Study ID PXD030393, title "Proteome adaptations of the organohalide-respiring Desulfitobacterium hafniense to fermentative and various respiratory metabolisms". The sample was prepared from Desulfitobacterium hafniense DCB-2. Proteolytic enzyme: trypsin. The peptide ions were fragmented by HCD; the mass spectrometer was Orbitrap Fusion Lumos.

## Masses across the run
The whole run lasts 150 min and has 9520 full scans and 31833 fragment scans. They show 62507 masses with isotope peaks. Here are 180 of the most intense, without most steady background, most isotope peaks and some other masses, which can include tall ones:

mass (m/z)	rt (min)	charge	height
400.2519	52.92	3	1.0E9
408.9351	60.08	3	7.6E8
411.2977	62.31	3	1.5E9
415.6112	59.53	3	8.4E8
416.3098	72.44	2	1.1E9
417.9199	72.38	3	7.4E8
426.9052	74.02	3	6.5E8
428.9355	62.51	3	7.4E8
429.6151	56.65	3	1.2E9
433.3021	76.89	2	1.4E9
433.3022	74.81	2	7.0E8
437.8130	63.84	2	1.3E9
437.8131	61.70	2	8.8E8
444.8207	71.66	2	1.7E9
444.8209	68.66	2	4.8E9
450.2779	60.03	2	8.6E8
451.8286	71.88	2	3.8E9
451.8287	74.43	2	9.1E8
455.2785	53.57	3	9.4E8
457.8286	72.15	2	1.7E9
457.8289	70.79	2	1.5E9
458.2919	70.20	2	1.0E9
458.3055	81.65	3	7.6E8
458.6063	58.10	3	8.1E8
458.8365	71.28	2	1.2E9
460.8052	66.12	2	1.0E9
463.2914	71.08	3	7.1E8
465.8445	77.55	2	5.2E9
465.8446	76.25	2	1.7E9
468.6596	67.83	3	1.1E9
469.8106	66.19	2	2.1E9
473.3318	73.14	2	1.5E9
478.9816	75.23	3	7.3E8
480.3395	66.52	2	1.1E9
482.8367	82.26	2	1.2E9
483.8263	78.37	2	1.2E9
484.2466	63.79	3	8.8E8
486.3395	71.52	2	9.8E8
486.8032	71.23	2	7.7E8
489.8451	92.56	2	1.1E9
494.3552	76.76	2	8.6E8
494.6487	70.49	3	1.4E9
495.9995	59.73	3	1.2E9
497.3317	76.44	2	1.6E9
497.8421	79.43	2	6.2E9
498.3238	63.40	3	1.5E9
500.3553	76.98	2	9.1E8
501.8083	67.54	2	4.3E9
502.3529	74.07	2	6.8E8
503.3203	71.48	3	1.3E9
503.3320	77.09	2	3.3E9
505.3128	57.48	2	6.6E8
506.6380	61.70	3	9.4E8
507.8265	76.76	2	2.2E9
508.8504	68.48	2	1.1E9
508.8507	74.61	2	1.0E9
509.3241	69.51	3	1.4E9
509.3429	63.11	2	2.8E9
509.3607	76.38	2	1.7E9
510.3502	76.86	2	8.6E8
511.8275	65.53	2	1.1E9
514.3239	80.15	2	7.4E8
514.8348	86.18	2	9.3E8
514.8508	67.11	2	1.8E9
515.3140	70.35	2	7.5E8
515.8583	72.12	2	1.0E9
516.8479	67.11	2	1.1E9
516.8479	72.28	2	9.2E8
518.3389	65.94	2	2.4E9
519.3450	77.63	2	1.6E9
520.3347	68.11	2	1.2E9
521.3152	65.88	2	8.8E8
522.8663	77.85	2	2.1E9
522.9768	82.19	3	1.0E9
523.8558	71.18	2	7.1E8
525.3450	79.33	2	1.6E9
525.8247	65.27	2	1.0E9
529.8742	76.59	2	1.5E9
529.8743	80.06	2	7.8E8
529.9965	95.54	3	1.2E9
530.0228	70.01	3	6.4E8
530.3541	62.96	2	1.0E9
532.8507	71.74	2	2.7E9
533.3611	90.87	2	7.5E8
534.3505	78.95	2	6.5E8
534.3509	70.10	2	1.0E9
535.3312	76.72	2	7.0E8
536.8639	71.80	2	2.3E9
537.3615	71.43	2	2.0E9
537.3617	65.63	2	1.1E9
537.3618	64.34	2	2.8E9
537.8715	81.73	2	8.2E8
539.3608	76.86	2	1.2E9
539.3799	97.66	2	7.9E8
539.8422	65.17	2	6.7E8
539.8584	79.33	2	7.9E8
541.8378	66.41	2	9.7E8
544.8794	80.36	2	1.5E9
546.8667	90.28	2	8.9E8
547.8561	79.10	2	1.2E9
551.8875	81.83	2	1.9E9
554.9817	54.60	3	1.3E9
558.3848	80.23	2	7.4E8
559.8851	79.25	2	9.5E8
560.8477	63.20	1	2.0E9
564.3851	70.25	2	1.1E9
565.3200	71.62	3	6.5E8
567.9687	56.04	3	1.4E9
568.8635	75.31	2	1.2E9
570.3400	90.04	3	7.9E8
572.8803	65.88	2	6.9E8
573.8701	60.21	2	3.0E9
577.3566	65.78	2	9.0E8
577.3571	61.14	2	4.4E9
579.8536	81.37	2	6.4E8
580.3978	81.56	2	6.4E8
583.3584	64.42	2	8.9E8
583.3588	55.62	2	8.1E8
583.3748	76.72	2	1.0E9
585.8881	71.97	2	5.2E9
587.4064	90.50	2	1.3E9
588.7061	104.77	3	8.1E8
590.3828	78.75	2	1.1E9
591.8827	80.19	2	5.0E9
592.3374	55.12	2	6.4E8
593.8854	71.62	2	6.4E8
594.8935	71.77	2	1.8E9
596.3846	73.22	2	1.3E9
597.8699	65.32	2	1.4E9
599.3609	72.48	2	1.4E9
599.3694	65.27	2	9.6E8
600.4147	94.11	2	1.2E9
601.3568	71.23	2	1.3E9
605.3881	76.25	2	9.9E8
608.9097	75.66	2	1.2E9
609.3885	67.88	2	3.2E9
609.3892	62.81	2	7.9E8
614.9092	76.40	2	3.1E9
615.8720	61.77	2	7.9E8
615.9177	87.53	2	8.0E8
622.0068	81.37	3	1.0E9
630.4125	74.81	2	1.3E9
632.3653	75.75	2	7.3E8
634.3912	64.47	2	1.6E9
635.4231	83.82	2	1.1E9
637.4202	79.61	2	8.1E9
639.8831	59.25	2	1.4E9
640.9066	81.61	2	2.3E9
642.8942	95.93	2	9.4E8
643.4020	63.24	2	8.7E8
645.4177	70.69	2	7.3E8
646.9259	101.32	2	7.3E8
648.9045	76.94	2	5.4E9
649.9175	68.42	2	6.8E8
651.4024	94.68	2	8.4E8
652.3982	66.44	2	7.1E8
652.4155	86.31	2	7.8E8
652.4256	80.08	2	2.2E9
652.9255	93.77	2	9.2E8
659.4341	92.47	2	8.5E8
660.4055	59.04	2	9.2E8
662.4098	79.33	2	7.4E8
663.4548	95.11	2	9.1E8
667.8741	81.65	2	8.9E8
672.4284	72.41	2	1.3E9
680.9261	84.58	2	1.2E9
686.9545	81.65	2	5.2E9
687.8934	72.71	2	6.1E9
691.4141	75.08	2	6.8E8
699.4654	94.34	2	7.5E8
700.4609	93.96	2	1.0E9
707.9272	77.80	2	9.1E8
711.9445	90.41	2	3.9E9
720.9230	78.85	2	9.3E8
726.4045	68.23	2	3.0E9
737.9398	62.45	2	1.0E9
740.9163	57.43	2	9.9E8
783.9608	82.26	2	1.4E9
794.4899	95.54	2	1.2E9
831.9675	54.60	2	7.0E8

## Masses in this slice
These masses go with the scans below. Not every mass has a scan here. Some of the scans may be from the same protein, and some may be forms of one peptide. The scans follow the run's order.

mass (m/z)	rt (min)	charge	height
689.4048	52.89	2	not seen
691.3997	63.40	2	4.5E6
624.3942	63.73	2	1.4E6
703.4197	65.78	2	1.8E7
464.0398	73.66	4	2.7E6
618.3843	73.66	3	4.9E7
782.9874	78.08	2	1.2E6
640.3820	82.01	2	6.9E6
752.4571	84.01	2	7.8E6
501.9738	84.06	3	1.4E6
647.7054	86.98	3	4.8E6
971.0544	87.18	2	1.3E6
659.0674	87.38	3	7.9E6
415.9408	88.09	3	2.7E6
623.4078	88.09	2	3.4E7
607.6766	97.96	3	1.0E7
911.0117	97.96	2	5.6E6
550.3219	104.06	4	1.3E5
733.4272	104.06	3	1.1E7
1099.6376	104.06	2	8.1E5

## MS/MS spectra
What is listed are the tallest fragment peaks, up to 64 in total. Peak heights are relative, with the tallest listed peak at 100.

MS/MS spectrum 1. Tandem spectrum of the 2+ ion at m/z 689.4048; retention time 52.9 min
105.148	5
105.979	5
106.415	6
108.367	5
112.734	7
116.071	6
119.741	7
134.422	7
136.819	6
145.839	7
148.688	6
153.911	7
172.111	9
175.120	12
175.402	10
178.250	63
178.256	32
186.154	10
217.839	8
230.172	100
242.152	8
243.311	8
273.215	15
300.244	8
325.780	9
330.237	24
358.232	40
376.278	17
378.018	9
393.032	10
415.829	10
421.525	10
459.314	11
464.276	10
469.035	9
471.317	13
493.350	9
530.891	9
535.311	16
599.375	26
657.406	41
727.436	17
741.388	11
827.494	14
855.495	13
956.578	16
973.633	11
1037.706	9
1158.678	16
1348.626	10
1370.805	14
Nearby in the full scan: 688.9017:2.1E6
Best match: [TMT6plex]-QLQQQM[Oxidation]K[TMT6plex]
How sure: 0.85
Also possible: none in contention
Peaks accounted for: 230.172 is whole tag | 330.237 is a1 | 358.232 is b1 | 376.278 is y1 | 459.314 is y2-CH4SO | 471.317 is b2 | 599.375 is b3 | 657.406 is precursor-CH4SO++ | 727.436 is b4 | 827.494 is a5 | 855.495 is b5 | 956.578 is y6-CH4SO

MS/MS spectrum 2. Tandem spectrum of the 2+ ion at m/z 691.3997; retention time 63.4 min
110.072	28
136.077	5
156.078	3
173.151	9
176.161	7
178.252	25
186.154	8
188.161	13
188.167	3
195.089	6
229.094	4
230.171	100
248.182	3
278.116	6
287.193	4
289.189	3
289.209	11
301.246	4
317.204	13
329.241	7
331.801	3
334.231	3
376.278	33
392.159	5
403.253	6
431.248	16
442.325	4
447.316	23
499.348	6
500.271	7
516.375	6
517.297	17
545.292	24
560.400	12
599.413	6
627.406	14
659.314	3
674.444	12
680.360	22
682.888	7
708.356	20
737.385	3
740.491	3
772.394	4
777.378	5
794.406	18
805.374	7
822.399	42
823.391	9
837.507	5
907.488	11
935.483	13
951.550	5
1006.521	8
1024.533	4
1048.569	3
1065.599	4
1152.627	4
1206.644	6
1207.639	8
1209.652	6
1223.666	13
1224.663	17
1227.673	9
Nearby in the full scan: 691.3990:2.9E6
Best match: [TMT6plex]-SNNYNIAK[TMT6plex]
How sure: 0.99
Also possible: none in contention
Peaks accounted for: 136.077 is Y immonium | 230.171 is whole tag | 289.209 is a1 | 317.204 is b1 | 376.278 is y1 | 392.159 is internal-NNY | 403.253 is a2 | 431.248 is b2 | 447.316 is y2 | 517.297 is a3 | 545.292 is b3 | 560.400 is y3 | 674.444 is y4 | 680.360 is a4 | 682.888 is precursor-NH3++ | 708.356 is b4 | 794.406 is a5 | 805.374 is b5-NH3 | 822.399 is b5 | 837.507 is y5 | 907.488 is a6 | 935.483 is b6 | 951.550 is y6 | 1006.521 is b7 | 1048.569 is y7-NH3 | 1065.599 is y7

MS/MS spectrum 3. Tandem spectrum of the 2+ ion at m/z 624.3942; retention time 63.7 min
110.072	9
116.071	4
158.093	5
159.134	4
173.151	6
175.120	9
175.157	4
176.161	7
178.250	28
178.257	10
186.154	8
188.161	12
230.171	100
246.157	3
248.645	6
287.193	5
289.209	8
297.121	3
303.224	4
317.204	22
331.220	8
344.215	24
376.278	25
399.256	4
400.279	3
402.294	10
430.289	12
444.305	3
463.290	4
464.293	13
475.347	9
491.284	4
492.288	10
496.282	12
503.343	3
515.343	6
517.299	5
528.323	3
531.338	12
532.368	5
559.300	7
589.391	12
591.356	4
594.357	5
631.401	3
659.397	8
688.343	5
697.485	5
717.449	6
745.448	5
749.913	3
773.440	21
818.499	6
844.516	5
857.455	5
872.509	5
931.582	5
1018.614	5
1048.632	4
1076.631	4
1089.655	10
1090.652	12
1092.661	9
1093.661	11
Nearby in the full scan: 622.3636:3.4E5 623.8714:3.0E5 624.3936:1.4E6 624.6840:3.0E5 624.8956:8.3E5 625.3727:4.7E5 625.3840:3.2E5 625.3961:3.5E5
Best match: none found

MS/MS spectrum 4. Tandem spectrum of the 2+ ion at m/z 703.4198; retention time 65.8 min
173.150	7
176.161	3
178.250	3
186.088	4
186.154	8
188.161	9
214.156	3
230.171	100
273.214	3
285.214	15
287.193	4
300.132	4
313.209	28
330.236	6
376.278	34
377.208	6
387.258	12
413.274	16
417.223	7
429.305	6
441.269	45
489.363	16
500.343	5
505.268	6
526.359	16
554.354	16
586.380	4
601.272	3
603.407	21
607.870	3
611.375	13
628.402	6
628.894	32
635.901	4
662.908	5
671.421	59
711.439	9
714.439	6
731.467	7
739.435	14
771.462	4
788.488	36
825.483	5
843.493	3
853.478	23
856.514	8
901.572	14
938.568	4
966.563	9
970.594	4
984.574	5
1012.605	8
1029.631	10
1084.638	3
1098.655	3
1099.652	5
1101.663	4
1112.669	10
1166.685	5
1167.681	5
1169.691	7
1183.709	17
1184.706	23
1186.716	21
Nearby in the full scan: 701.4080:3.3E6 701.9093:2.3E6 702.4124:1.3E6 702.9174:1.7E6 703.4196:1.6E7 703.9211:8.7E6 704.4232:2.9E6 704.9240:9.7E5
Best match: [TMT6plex]-M[Oxidation]QIGQNLK[TMT6plex]
How sure: 0.99
Also possible: none in contention
Peaks accounted for: 230.171 is whole tag | 300.132 is internal-GQN | 376.278 is y1 | 377.208 is b1 | 441.269 is b2-CH4SO | 489.363 is y2 | 505.268 is b2 | 554.354 is b3-CH4SO | 586.380 is y3-NH3 | 603.407 is y3 | 611.375 is b4-CH4SO | 671.421 is precursor-CH4SO++ | 714.439 is y4-NH3 | 731.467 is y4 | 739.435 is b5-CH4SO | 771.462 is y5-NH3 | 788.488 is y5 | 853.478 is b6-CH4SO | 901.572 is y6 | 966.563 is b7-CH4SO | 1012.605 is y7-NH3 | 1029.631 is y7

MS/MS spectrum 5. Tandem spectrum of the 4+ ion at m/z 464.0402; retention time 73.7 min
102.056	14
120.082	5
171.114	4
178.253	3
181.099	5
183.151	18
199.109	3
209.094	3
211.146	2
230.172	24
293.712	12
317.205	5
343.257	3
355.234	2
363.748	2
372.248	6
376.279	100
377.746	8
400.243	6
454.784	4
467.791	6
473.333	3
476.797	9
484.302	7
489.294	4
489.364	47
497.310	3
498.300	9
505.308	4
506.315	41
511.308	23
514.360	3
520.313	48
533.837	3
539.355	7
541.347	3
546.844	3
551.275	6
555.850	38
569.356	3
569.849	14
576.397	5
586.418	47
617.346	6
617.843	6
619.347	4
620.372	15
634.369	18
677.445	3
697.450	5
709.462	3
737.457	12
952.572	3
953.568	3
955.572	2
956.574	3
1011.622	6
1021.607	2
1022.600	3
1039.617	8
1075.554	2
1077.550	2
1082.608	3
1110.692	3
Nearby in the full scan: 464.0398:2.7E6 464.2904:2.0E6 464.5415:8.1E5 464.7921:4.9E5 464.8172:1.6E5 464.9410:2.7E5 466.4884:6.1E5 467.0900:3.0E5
Best match: [TMT6plex]-LGRPTPTSVEPIK[TMT6plex]
How sure: 0.99
Also possible: none in contention
Peaks accounted for: 102.056 is E immonium | 171.114 is internal-PT-CO | 181.099 is internal-PT-H2O | 183.151 is internal-PI-CO | 199.109 is internal-PT | 211.146 is internal-PI | 230.172 is whole tag | 293.712 is y3++ | 343.257 is b1 | 376.279 is y1 | 377.746 is b5++ | 467.791 is b7-H2O++ | 476.797 is b7++ | 489.364 is y2 | 511.308 is b8-H2O++ | 520.313 is b8++ | 539.355 is b3-NH3 | 569.849 is b9++ | 586.418 is y3 | 634.369 is b10++ | 697.450 is y4-H2O | 737.457 is b5-NH3 | 1011.622 is a8 | 1021.607 is b8-H2O | 1022.600 is b8-NH3 | 1039.617 is b8

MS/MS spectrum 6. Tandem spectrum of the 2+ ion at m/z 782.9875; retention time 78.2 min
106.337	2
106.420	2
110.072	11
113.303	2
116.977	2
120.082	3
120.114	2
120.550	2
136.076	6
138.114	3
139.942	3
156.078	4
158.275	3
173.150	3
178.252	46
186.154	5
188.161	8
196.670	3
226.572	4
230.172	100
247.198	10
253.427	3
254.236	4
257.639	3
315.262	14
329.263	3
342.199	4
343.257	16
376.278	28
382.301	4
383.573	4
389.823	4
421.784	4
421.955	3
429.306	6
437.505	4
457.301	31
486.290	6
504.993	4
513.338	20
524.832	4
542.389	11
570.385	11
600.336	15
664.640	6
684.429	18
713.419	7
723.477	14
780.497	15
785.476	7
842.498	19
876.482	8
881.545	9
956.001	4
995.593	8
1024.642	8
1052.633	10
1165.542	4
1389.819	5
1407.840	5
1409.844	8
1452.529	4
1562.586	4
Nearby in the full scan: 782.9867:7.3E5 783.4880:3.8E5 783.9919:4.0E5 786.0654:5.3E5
Best match: [TMT6plex]-LNINTGPIHK[TMT6plex]
How sure: 0.99
Also possible: none in contention
Peaks accounted for: 110.072 is H immonium | 230.172 is whole tag | 315.262 is a1 | 343.257 is b1 | 376.278 is y1 | 429.306 is a2 | 457.301 is b2 | 513.338 is y2 | 542.389 is a3 | 570.385 is b3 | 684.429 is b4 | 723.477 is y4 | 780.497 is y5 | 785.476 is b5 | 842.498 is b6 | 881.545 is y6 | 995.593 is y7 | 1024.642 is a8 | 1052.633 is b8

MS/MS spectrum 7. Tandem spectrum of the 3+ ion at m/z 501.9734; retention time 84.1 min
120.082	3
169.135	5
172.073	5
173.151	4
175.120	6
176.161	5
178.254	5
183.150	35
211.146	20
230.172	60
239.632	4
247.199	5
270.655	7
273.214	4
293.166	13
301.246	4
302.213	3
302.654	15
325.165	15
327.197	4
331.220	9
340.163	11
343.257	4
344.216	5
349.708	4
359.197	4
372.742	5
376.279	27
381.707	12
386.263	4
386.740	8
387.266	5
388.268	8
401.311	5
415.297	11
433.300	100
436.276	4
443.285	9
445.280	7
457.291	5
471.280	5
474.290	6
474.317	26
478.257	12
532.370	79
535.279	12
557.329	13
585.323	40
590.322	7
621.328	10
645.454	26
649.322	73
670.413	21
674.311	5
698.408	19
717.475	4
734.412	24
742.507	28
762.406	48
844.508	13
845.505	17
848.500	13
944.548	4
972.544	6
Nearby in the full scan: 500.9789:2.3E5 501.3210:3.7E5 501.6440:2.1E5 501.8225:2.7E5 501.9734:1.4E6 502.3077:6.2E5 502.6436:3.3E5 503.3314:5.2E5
Best match: [TMT6plex]-TM[Oxidation]GNLPLVGK[TMT6plex]
How sure: 0.99
Also possible: none in contention
Peaks accounted for: 172.073 is internal-GN | 183.150 is internal-LP-CO | 211.146 is internal-LP | 230.172 is whole tag | 331.220 is b1 | 376.279 is y1 | 433.300 is y2 | 471.280 is b3-CH4SO | 478.257 is b2 | 532.370 is y3 | 535.279 is b3 | 585.323 is b4-CH4SO | 621.328 is a4 | 645.454 is y4 | 649.322 is b4 | 698.408 is b5-CH4SO | 734.412 is a5 | 742.507 is y5 | 762.406 is b5 | 944.548 is a7 | 972.544 is b7

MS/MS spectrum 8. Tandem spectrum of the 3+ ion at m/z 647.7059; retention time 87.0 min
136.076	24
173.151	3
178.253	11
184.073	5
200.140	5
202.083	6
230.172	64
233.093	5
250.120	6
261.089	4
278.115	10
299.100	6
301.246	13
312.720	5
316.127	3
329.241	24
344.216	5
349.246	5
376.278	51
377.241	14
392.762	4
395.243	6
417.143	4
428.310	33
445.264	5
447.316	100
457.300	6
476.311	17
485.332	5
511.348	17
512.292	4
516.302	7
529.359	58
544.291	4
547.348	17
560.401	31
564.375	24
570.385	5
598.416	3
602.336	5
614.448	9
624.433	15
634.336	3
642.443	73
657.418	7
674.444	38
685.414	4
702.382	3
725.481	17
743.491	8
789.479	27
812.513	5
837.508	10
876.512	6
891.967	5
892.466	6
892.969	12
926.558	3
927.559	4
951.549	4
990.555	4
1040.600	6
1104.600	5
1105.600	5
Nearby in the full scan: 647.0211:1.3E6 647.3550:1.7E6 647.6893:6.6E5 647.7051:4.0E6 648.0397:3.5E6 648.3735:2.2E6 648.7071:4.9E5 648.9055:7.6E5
Relative to scan 2, this peptide measures about 559.31 Da heavier. Shared peaks include that scan's y1, y2, y3, y4, y5 and y6. Moved by the same mass: that scan's b1 to 876.512 (b6 here), b2 to 990.555 (b7 here), b3 to 1104.600 (b8 here).
Best match: [TMT6plex]-VVTLM[Oxidation]SNNYNIAK[TMT6plex]
How sure: 0.99
Also possible: none in contention
Peaks accounted for: 136.076 is Y immonium | 184.073 is internal-SN-H2O | 202.083 is internal-SN | 230.172 is whole tag | 250.120 is internal-NY-CO | 278.115 is internal-NY | 301.246 is a1 | 316.127 is internal-SNN | 329.241 is b1 | 376.278 is y1 | 428.310 is b2 | 447.316 is y2 | 511.348 is b3-H2O | 529.359 is b3 | 560.401 is y3 | 614.448 is a4 | 624.433 is b4-H2O | 642.443 is b4 | 657.418 is y4-NH3 | 674.444 is y4 | 725.481 is b5-CH4SO | 789.479 is b5 | 812.513 is b6-CH4SO | 837.508 is y5 | 876.512 is b6 | 926.558 is b7-CH4SO | 927.559 is b7-CH4SO iso1 | 951.549 is y6 | 990.555 is b7 | 1040.600 is b8-CH4SO | 1104.600 is b8 | 1105.600 is b8 iso1

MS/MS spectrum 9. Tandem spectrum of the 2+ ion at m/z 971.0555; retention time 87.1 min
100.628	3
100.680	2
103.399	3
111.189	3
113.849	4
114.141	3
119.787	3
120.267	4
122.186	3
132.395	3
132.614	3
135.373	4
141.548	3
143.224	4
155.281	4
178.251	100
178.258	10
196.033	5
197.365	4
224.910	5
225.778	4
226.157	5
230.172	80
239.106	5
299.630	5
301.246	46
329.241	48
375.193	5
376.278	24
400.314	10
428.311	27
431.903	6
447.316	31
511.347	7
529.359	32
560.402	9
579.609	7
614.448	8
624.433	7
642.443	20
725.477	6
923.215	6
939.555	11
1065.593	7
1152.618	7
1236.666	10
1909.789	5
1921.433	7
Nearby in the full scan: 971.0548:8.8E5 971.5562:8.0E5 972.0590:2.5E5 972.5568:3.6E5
The same neutral mass as scan 8, in a different charge state and at about the same time. The peaks in common include that scan's b1, b2, b3, b4, y1, y2 and y3.
Best match: [TMT6plex]-VVTLM[Oxidation]SNNYNIAK[TMT6plex]
How sure: 0.99
Also possible: none in contention
Peaks accounted for: 230.172 is whole tag | 301.246 is a1 | 329.241 is b1 | 376.278 is y1 | 400.314 is a2 | 428.311 is b2 | 447.316 is y2 | 511.347 is b3-H2O | 529.359 is b3 | 560.402 is y3 | 614.448 is a4 | 624.433 is b4-H2O | 642.443 is b4 | 725.477 is b5-CH4SO | 1065.593 is y7

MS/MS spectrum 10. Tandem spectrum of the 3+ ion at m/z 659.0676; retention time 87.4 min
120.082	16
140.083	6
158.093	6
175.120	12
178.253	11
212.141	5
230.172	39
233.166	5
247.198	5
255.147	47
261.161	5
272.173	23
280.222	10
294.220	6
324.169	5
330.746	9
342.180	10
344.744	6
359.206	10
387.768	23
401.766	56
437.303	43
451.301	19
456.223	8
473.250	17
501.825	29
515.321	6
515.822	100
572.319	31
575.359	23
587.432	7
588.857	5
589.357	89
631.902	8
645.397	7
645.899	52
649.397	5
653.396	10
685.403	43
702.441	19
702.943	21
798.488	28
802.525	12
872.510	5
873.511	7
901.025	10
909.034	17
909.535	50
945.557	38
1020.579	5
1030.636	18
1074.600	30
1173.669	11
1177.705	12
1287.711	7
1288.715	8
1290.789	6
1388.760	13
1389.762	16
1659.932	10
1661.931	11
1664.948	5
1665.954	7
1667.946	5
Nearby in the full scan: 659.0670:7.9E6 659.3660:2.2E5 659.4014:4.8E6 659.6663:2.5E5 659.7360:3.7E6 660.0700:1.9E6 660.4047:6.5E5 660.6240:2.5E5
Best match: [TMT6plex]-K[TMT6plex]TNVEFIIVNSPR
How sure: 0.99
Also possible: none in contention
Peaks accounted for: 120.082 is F immonium | 158.093 is y1-NH3 | 175.120 is y1 | 230.172 is whole tag | 233.166 is internal-FI-CO | 255.147 is y2-NH3 | 261.161 is internal-FI | 272.173 is y2 | 294.220 is b1++ | 342.180 is y3-NH3 | 344.744 is b2++ | 359.206 is y3 | 401.766 is b3++ | 451.301 is b4++ | 456.223 is y4-NH3 | 473.250 is y4 | 515.822 is b5++ | 572.319 is y5 | 587.432 is b1 | 589.357 is b6++ | 645.899 is b7++ | 653.396 is precursor-NH3+++ | 685.403 is y6 | 702.441 is b8++ | 702.943 is b8++ iso1 | 798.488 is y7 | 802.525 is b3 | 945.557 is y8 | 1030.636 is b5 | 1074.600 is y9 | 1173.669 is y10 | 1177.705 is b6 | 1287.711 is y11 | 1288.715 is y11 iso1 | 1290.789 is b7 | 1388.760 is y12 | 1389.762 is y12 iso1

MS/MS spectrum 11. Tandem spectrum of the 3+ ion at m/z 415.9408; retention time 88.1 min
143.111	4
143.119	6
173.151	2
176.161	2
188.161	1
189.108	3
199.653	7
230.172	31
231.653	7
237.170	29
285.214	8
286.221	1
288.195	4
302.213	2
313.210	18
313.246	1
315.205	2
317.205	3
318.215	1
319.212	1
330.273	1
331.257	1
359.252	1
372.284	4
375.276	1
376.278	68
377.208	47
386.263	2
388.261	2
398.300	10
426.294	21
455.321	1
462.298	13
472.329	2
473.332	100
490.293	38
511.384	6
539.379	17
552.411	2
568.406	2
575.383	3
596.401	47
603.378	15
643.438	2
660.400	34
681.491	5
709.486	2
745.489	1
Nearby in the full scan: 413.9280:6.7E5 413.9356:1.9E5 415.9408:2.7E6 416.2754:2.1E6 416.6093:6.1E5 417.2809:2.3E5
Best match: [TMT6plex]-M[Oxidation]IIGIPK[TMT6plex]
How sure: 0.99
Also possible: none in contention
Peaks accounted for: 230.172 is whole tag | 237.170 is y2++ | 359.252 is y1-NH3 | 376.278 is y1 | 377.208 is b1 | 426.294 is b2-CH4SO | 455.321 is y2-H2O | 462.298 is a2 | 473.332 is y2 | 490.293 is b2 | 539.379 is b3-CH4SO | 568.406 is y3-H2O | 575.383 is a3 | 596.401 is b4-CH4SO | 603.378 is b3 | 643.438 is y4 | 660.400 is b4 | 709.486 is b5-CH4SO

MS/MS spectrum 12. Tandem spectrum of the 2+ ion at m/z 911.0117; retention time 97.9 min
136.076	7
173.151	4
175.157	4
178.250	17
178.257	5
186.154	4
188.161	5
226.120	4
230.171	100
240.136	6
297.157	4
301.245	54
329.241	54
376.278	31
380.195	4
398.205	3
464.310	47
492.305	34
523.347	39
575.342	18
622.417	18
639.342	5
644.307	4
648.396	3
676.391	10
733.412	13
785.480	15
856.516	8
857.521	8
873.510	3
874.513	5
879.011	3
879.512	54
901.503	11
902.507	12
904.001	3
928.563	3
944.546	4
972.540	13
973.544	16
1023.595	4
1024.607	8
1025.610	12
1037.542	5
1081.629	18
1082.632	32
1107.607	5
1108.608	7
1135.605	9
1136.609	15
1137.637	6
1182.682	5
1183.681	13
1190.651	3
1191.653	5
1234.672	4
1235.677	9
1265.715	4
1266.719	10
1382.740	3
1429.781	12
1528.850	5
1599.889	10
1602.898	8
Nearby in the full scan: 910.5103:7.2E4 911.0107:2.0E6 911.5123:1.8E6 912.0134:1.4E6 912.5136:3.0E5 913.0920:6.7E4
Best match: [TMT6plex]-VYM[Oxidation]TGPAAYVFK[TMT6plex]
How sure: 0.99
Also possible: none in contention
Peaks accounted for: 136.076 is Y immonium | 226.120 is internal-GPA | 230.171 is whole tag | 240.136 is internal-PAA | 297.157 is internal-GPAA | 301.245 is a1 | 329.241 is b1 | 376.278 is y1 | 464.310 is a2 | 492.305 is b2 | 523.347 is y2 | 575.342 is b3-CH4SO | 622.417 is y3 | 639.342 is b3 | 676.391 is b4-CH4SO | 733.412 is b5-CH4SO | 785.480 is y4 | 856.516 is y5 | 857.521 is y5 iso1 | 879.011 is precursor-CH4SO++ | 901.503 is b7-CH4SO | 902.507 is b7-CH4SO iso1 | 972.540 is b8-CH4SO | 973.544 is b8-CH4SO iso1 | 1024.607 is y7 | 1081.629 is y8 | 1135.605 is b9-CH4SO | 1182.682 is y9 | 1234.672 is b10-CH4SO | 1265.715 is y10-CH4SO

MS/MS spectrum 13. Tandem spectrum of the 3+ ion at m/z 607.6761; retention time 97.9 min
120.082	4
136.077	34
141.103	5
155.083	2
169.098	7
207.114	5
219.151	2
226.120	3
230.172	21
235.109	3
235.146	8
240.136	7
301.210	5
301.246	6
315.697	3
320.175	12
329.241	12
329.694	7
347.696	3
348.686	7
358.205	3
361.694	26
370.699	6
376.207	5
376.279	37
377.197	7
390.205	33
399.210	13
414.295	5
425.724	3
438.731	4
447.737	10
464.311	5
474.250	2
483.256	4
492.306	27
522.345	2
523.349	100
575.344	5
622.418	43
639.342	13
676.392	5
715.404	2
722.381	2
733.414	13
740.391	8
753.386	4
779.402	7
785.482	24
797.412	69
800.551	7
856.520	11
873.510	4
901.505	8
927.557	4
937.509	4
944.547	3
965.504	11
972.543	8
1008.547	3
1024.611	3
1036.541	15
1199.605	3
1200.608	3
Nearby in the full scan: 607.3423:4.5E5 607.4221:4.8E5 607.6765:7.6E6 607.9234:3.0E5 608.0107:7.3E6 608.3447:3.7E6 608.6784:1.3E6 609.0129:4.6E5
Same neutral mass as scan 12, at another charge and at about the same time. Recurring here: scan 12's b2, b3, y1, y2, y3, y4, y5 and y7.
Best match: [TMT6plex]-VYM[Oxidation]TGPAAYVFK[TMT6plex]
How sure: 0.99
Also possible: none in contention
Peaks accounted for: 120.082 is F immonium | 136.077 is Y immonium | 141.103 is internal-PA-CO | 155.083 is internal-GP | 169.098 is internal-PA | 207.114 is internal-AY-CO | 226.120 is internal-GPA | 230.172 is whole tag | 235.109 is internal-AY | 240.136 is internal-PAA | 301.246 is a1 | 329.241 is b1 | 376.279 is y1 | 464.311 is a2 | 492.306 is b2 | 523.349 is y2 | 575.344 is b3-CH4SO | 622.418 is y3 | 639.342 is b3 | 676.392 is b4-CH4SO | 722.381 is b4-H2O | 733.414 is b5-CH4SO | 740.391 is b4 | 779.402 is b5-H2O | 785.482 is y4 | 797.412 is b5 | 856.520 is y5 | 901.505 is b7-CH4SO | 927.557 is y6 | 937.509 is a7 | 965.504 is b7 | 972.543 is b8-CH4SO | 1008.547 is a8 | 1024.611 is y7 | 1036.541 is b8 | 1199.605 is b9 | 1200.608 is b9 iso1

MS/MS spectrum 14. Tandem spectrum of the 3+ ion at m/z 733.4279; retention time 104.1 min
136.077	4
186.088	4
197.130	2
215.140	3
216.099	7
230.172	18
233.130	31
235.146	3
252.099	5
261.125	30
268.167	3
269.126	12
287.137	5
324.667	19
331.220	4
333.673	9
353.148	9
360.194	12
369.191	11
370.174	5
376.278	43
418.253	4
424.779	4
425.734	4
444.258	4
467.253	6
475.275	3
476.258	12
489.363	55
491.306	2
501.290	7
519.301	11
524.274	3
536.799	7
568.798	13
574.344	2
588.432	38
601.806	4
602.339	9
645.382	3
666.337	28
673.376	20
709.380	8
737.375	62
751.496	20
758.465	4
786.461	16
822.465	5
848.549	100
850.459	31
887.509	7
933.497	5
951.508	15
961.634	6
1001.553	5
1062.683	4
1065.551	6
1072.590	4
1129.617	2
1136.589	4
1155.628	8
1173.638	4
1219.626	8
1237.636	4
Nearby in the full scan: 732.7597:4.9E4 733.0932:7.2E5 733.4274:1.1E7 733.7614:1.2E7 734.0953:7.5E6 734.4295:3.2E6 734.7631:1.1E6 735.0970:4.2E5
Best match: [TMT6plex]-TSTM[Oxidation]ALTNATLPYVLK[TMT6plex]
How sure: 0.99
Also possible: none in contention
Peaks accounted for: 136.077 is Y immonium | 186.088 is internal-NA | 197.130 is internal-LT-H2O | 215.140 is internal-LT | 216.099 is internal-TN | 230.172 is whole tag | 233.130 is internal-PY-CO | 261.125 is internal-PY | 269.126 is internal-TNA-H2O | 287.137 is internal-TNA | 331.220 is b1 | 360.194 is internal-PYV | 376.278 is y1 | 418.253 is b2 | 424.779 is y5++ | 489.363 is y2 | 491.306 is a3 | 501.290 is b3-H2O | 519.301 is b3 | 588.432 is y3 | 602.339 is b4-CH4SO | 666.337 is b4 | 673.376 is b5-CH4SO | 709.380 is a5 | 737.375 is b5 | 751.496 is y4 | 786.461 is b6-CH4SO | 822.465 is a6 | 848.549 is y5 | 850.459 is b6 | 887.509 is b7-CH4SO | 933.497 is b7-H2O | 951.508 is b7 | 961.634 is y6 | 1001.553 is b8-CH4SO | 1062.683 is y7 | 1065.551 is b8 | 1072.590 is b9-CH4SO | 1136.589 is b9 | 1173.638 is b10-CH4SO | 1219.626 is b10-H2O | 1237.636 is b10

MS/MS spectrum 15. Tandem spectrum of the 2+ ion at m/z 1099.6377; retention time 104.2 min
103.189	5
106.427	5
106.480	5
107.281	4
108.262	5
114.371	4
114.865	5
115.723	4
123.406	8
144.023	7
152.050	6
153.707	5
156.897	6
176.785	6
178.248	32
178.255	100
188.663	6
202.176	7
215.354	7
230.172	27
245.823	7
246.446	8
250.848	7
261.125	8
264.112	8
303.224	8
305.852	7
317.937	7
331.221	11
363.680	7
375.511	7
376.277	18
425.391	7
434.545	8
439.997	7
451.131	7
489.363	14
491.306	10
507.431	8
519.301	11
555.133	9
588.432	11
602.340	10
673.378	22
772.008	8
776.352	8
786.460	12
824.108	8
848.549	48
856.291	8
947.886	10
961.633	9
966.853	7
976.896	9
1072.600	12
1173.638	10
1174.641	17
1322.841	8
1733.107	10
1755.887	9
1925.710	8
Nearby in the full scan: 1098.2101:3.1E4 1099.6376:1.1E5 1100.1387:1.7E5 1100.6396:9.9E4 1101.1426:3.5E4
The same neutral mass as scan 14, at another charge and at about the same time. Recurring here: that scan's b1, b3, y1, y2, y3, y5 and y6.
Best match: [TMT6plex]-TSTM[Oxidation]ALTNATLPYVLK[TMT6plex]
How sure: 0.90
Also possible: none in contention
Peaks accounted for: 230.172 is whole tag | 303.224 is a1 | 331.221 is b1 | 376.277 is y1 | 489.363 is y2 | 491.306 is a3 | 519.301 is b3 | 588.432 is y3 | 602.340 is b4-CH4SO | 673.378 is b5-CH4SO | 786.460 is b6-CH4SO | 848.549 is y5 | 961.633 is y6 | 1173.638 is b10-CH4SO

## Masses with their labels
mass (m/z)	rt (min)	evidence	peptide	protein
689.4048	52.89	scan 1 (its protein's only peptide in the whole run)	[TMT6plex]-QLQQQM[Oxidation]K[TMT6plex]	Transcriptional regulator, MerR family (B8G0M5) (rests on one peptide)
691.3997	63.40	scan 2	[TMT6plex]-SNNYNIAK[TMT6plex]	Alanine dehydrogenase (B8FRW7)
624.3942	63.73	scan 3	unknown	-
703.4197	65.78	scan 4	[TMT6plex]-M[Oxidation]QIGQNLK[TMT6plex]	DUF1232 domain-containing protein (B8FX44)
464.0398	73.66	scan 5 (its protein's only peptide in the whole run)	[TMT6plex]-LGRPTPTSVEPIK[TMT6plex]	LUD domain-containing protein (B8G1M7) (rests on one peptide)
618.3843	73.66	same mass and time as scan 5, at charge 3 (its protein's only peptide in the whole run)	[TMT6plex]-LGRPTPTSVEPIK[TMT6plex]	LUD domain-containing protein (B8G1M7) (rests on one peptide)
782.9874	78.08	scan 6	[TMT6plex]-LNINTGPIHK[TMT6plex]	DUF1232 domain-containing protein (B8FX44)
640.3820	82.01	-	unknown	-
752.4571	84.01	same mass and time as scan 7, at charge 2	[TMT6plex]-TM[Oxidation]GNLPLVGK[TMT6plex]	hisC
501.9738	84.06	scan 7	[TMT6plex]-TM[Oxidation]GNLPLVGK[TMT6plex]	hisC
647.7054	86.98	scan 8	[TMT6plex]-VVTLM[Oxidation]SNNYNIAK[TMT6plex]	Alanine dehydrogenase (B8FRW7)
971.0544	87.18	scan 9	[TMT6plex]-VVTLM[Oxidation]SNNYNIAK[TMT6plex]	Alanine dehydrogenase (B8FRW7)
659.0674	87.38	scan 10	[TMT6plex]-K[TMT6plex]TNVEFIIVNSPR	dapF
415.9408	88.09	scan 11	[TMT6plex]-M[Oxidation]IIGIPK[TMT6plex]	Alanine dehydrogenase (B8FRW7)
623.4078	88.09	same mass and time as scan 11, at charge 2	[TMT6plex]-M[Oxidation]IIGIPK[TMT6plex]	Alanine dehydrogenase (B8FRW7)
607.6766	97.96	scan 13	[TMT6plex]-VYM[Oxidation]TGPAAYVFK[TMT6plex]	dapF
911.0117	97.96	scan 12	[TMT6plex]-VYM[Oxidation]TGPAAYVFK[TMT6plex]	dapF
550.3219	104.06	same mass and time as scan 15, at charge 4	[TMT6plex]-TSTM[Oxidation]ALTNATLPYVLK[TMT6plex]	Alanine dehydrogenase (B8FRW7)
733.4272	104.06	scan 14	[TMT6plex]-TSTM[Oxidation]ALTNATLPYVLK[TMT6plex]	Alanine dehydrogenase (B8FRW7)
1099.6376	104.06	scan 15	[TMT6plex]-TSTM[Oxidation]ALTNATLPYVLK[TMT6plex]	Alanine dehydrogenase (B8FRW7)

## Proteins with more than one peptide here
- Scans 2, 8, 9, 11, 14 and 15: 4 peptides of Alanine dehydrogenase (Dhaf_2068, B8FRW7). These scans cover residues 1-7, 215-227 and 309-324 of its 371 residues.
- Scans 4 and 6: 2 peptides of DUF1232 domain-containing protein (Dhaf_0867, B8FX44). These scans cover residues 1-8 and 46-55 of its 142 residues.
- Scans 10, 12 and 13: 2 peptides of Diaminopimelate epimerase (dapF, B8FSD4). These scans cover residues 194-206 and 263-274 of its 283 residues.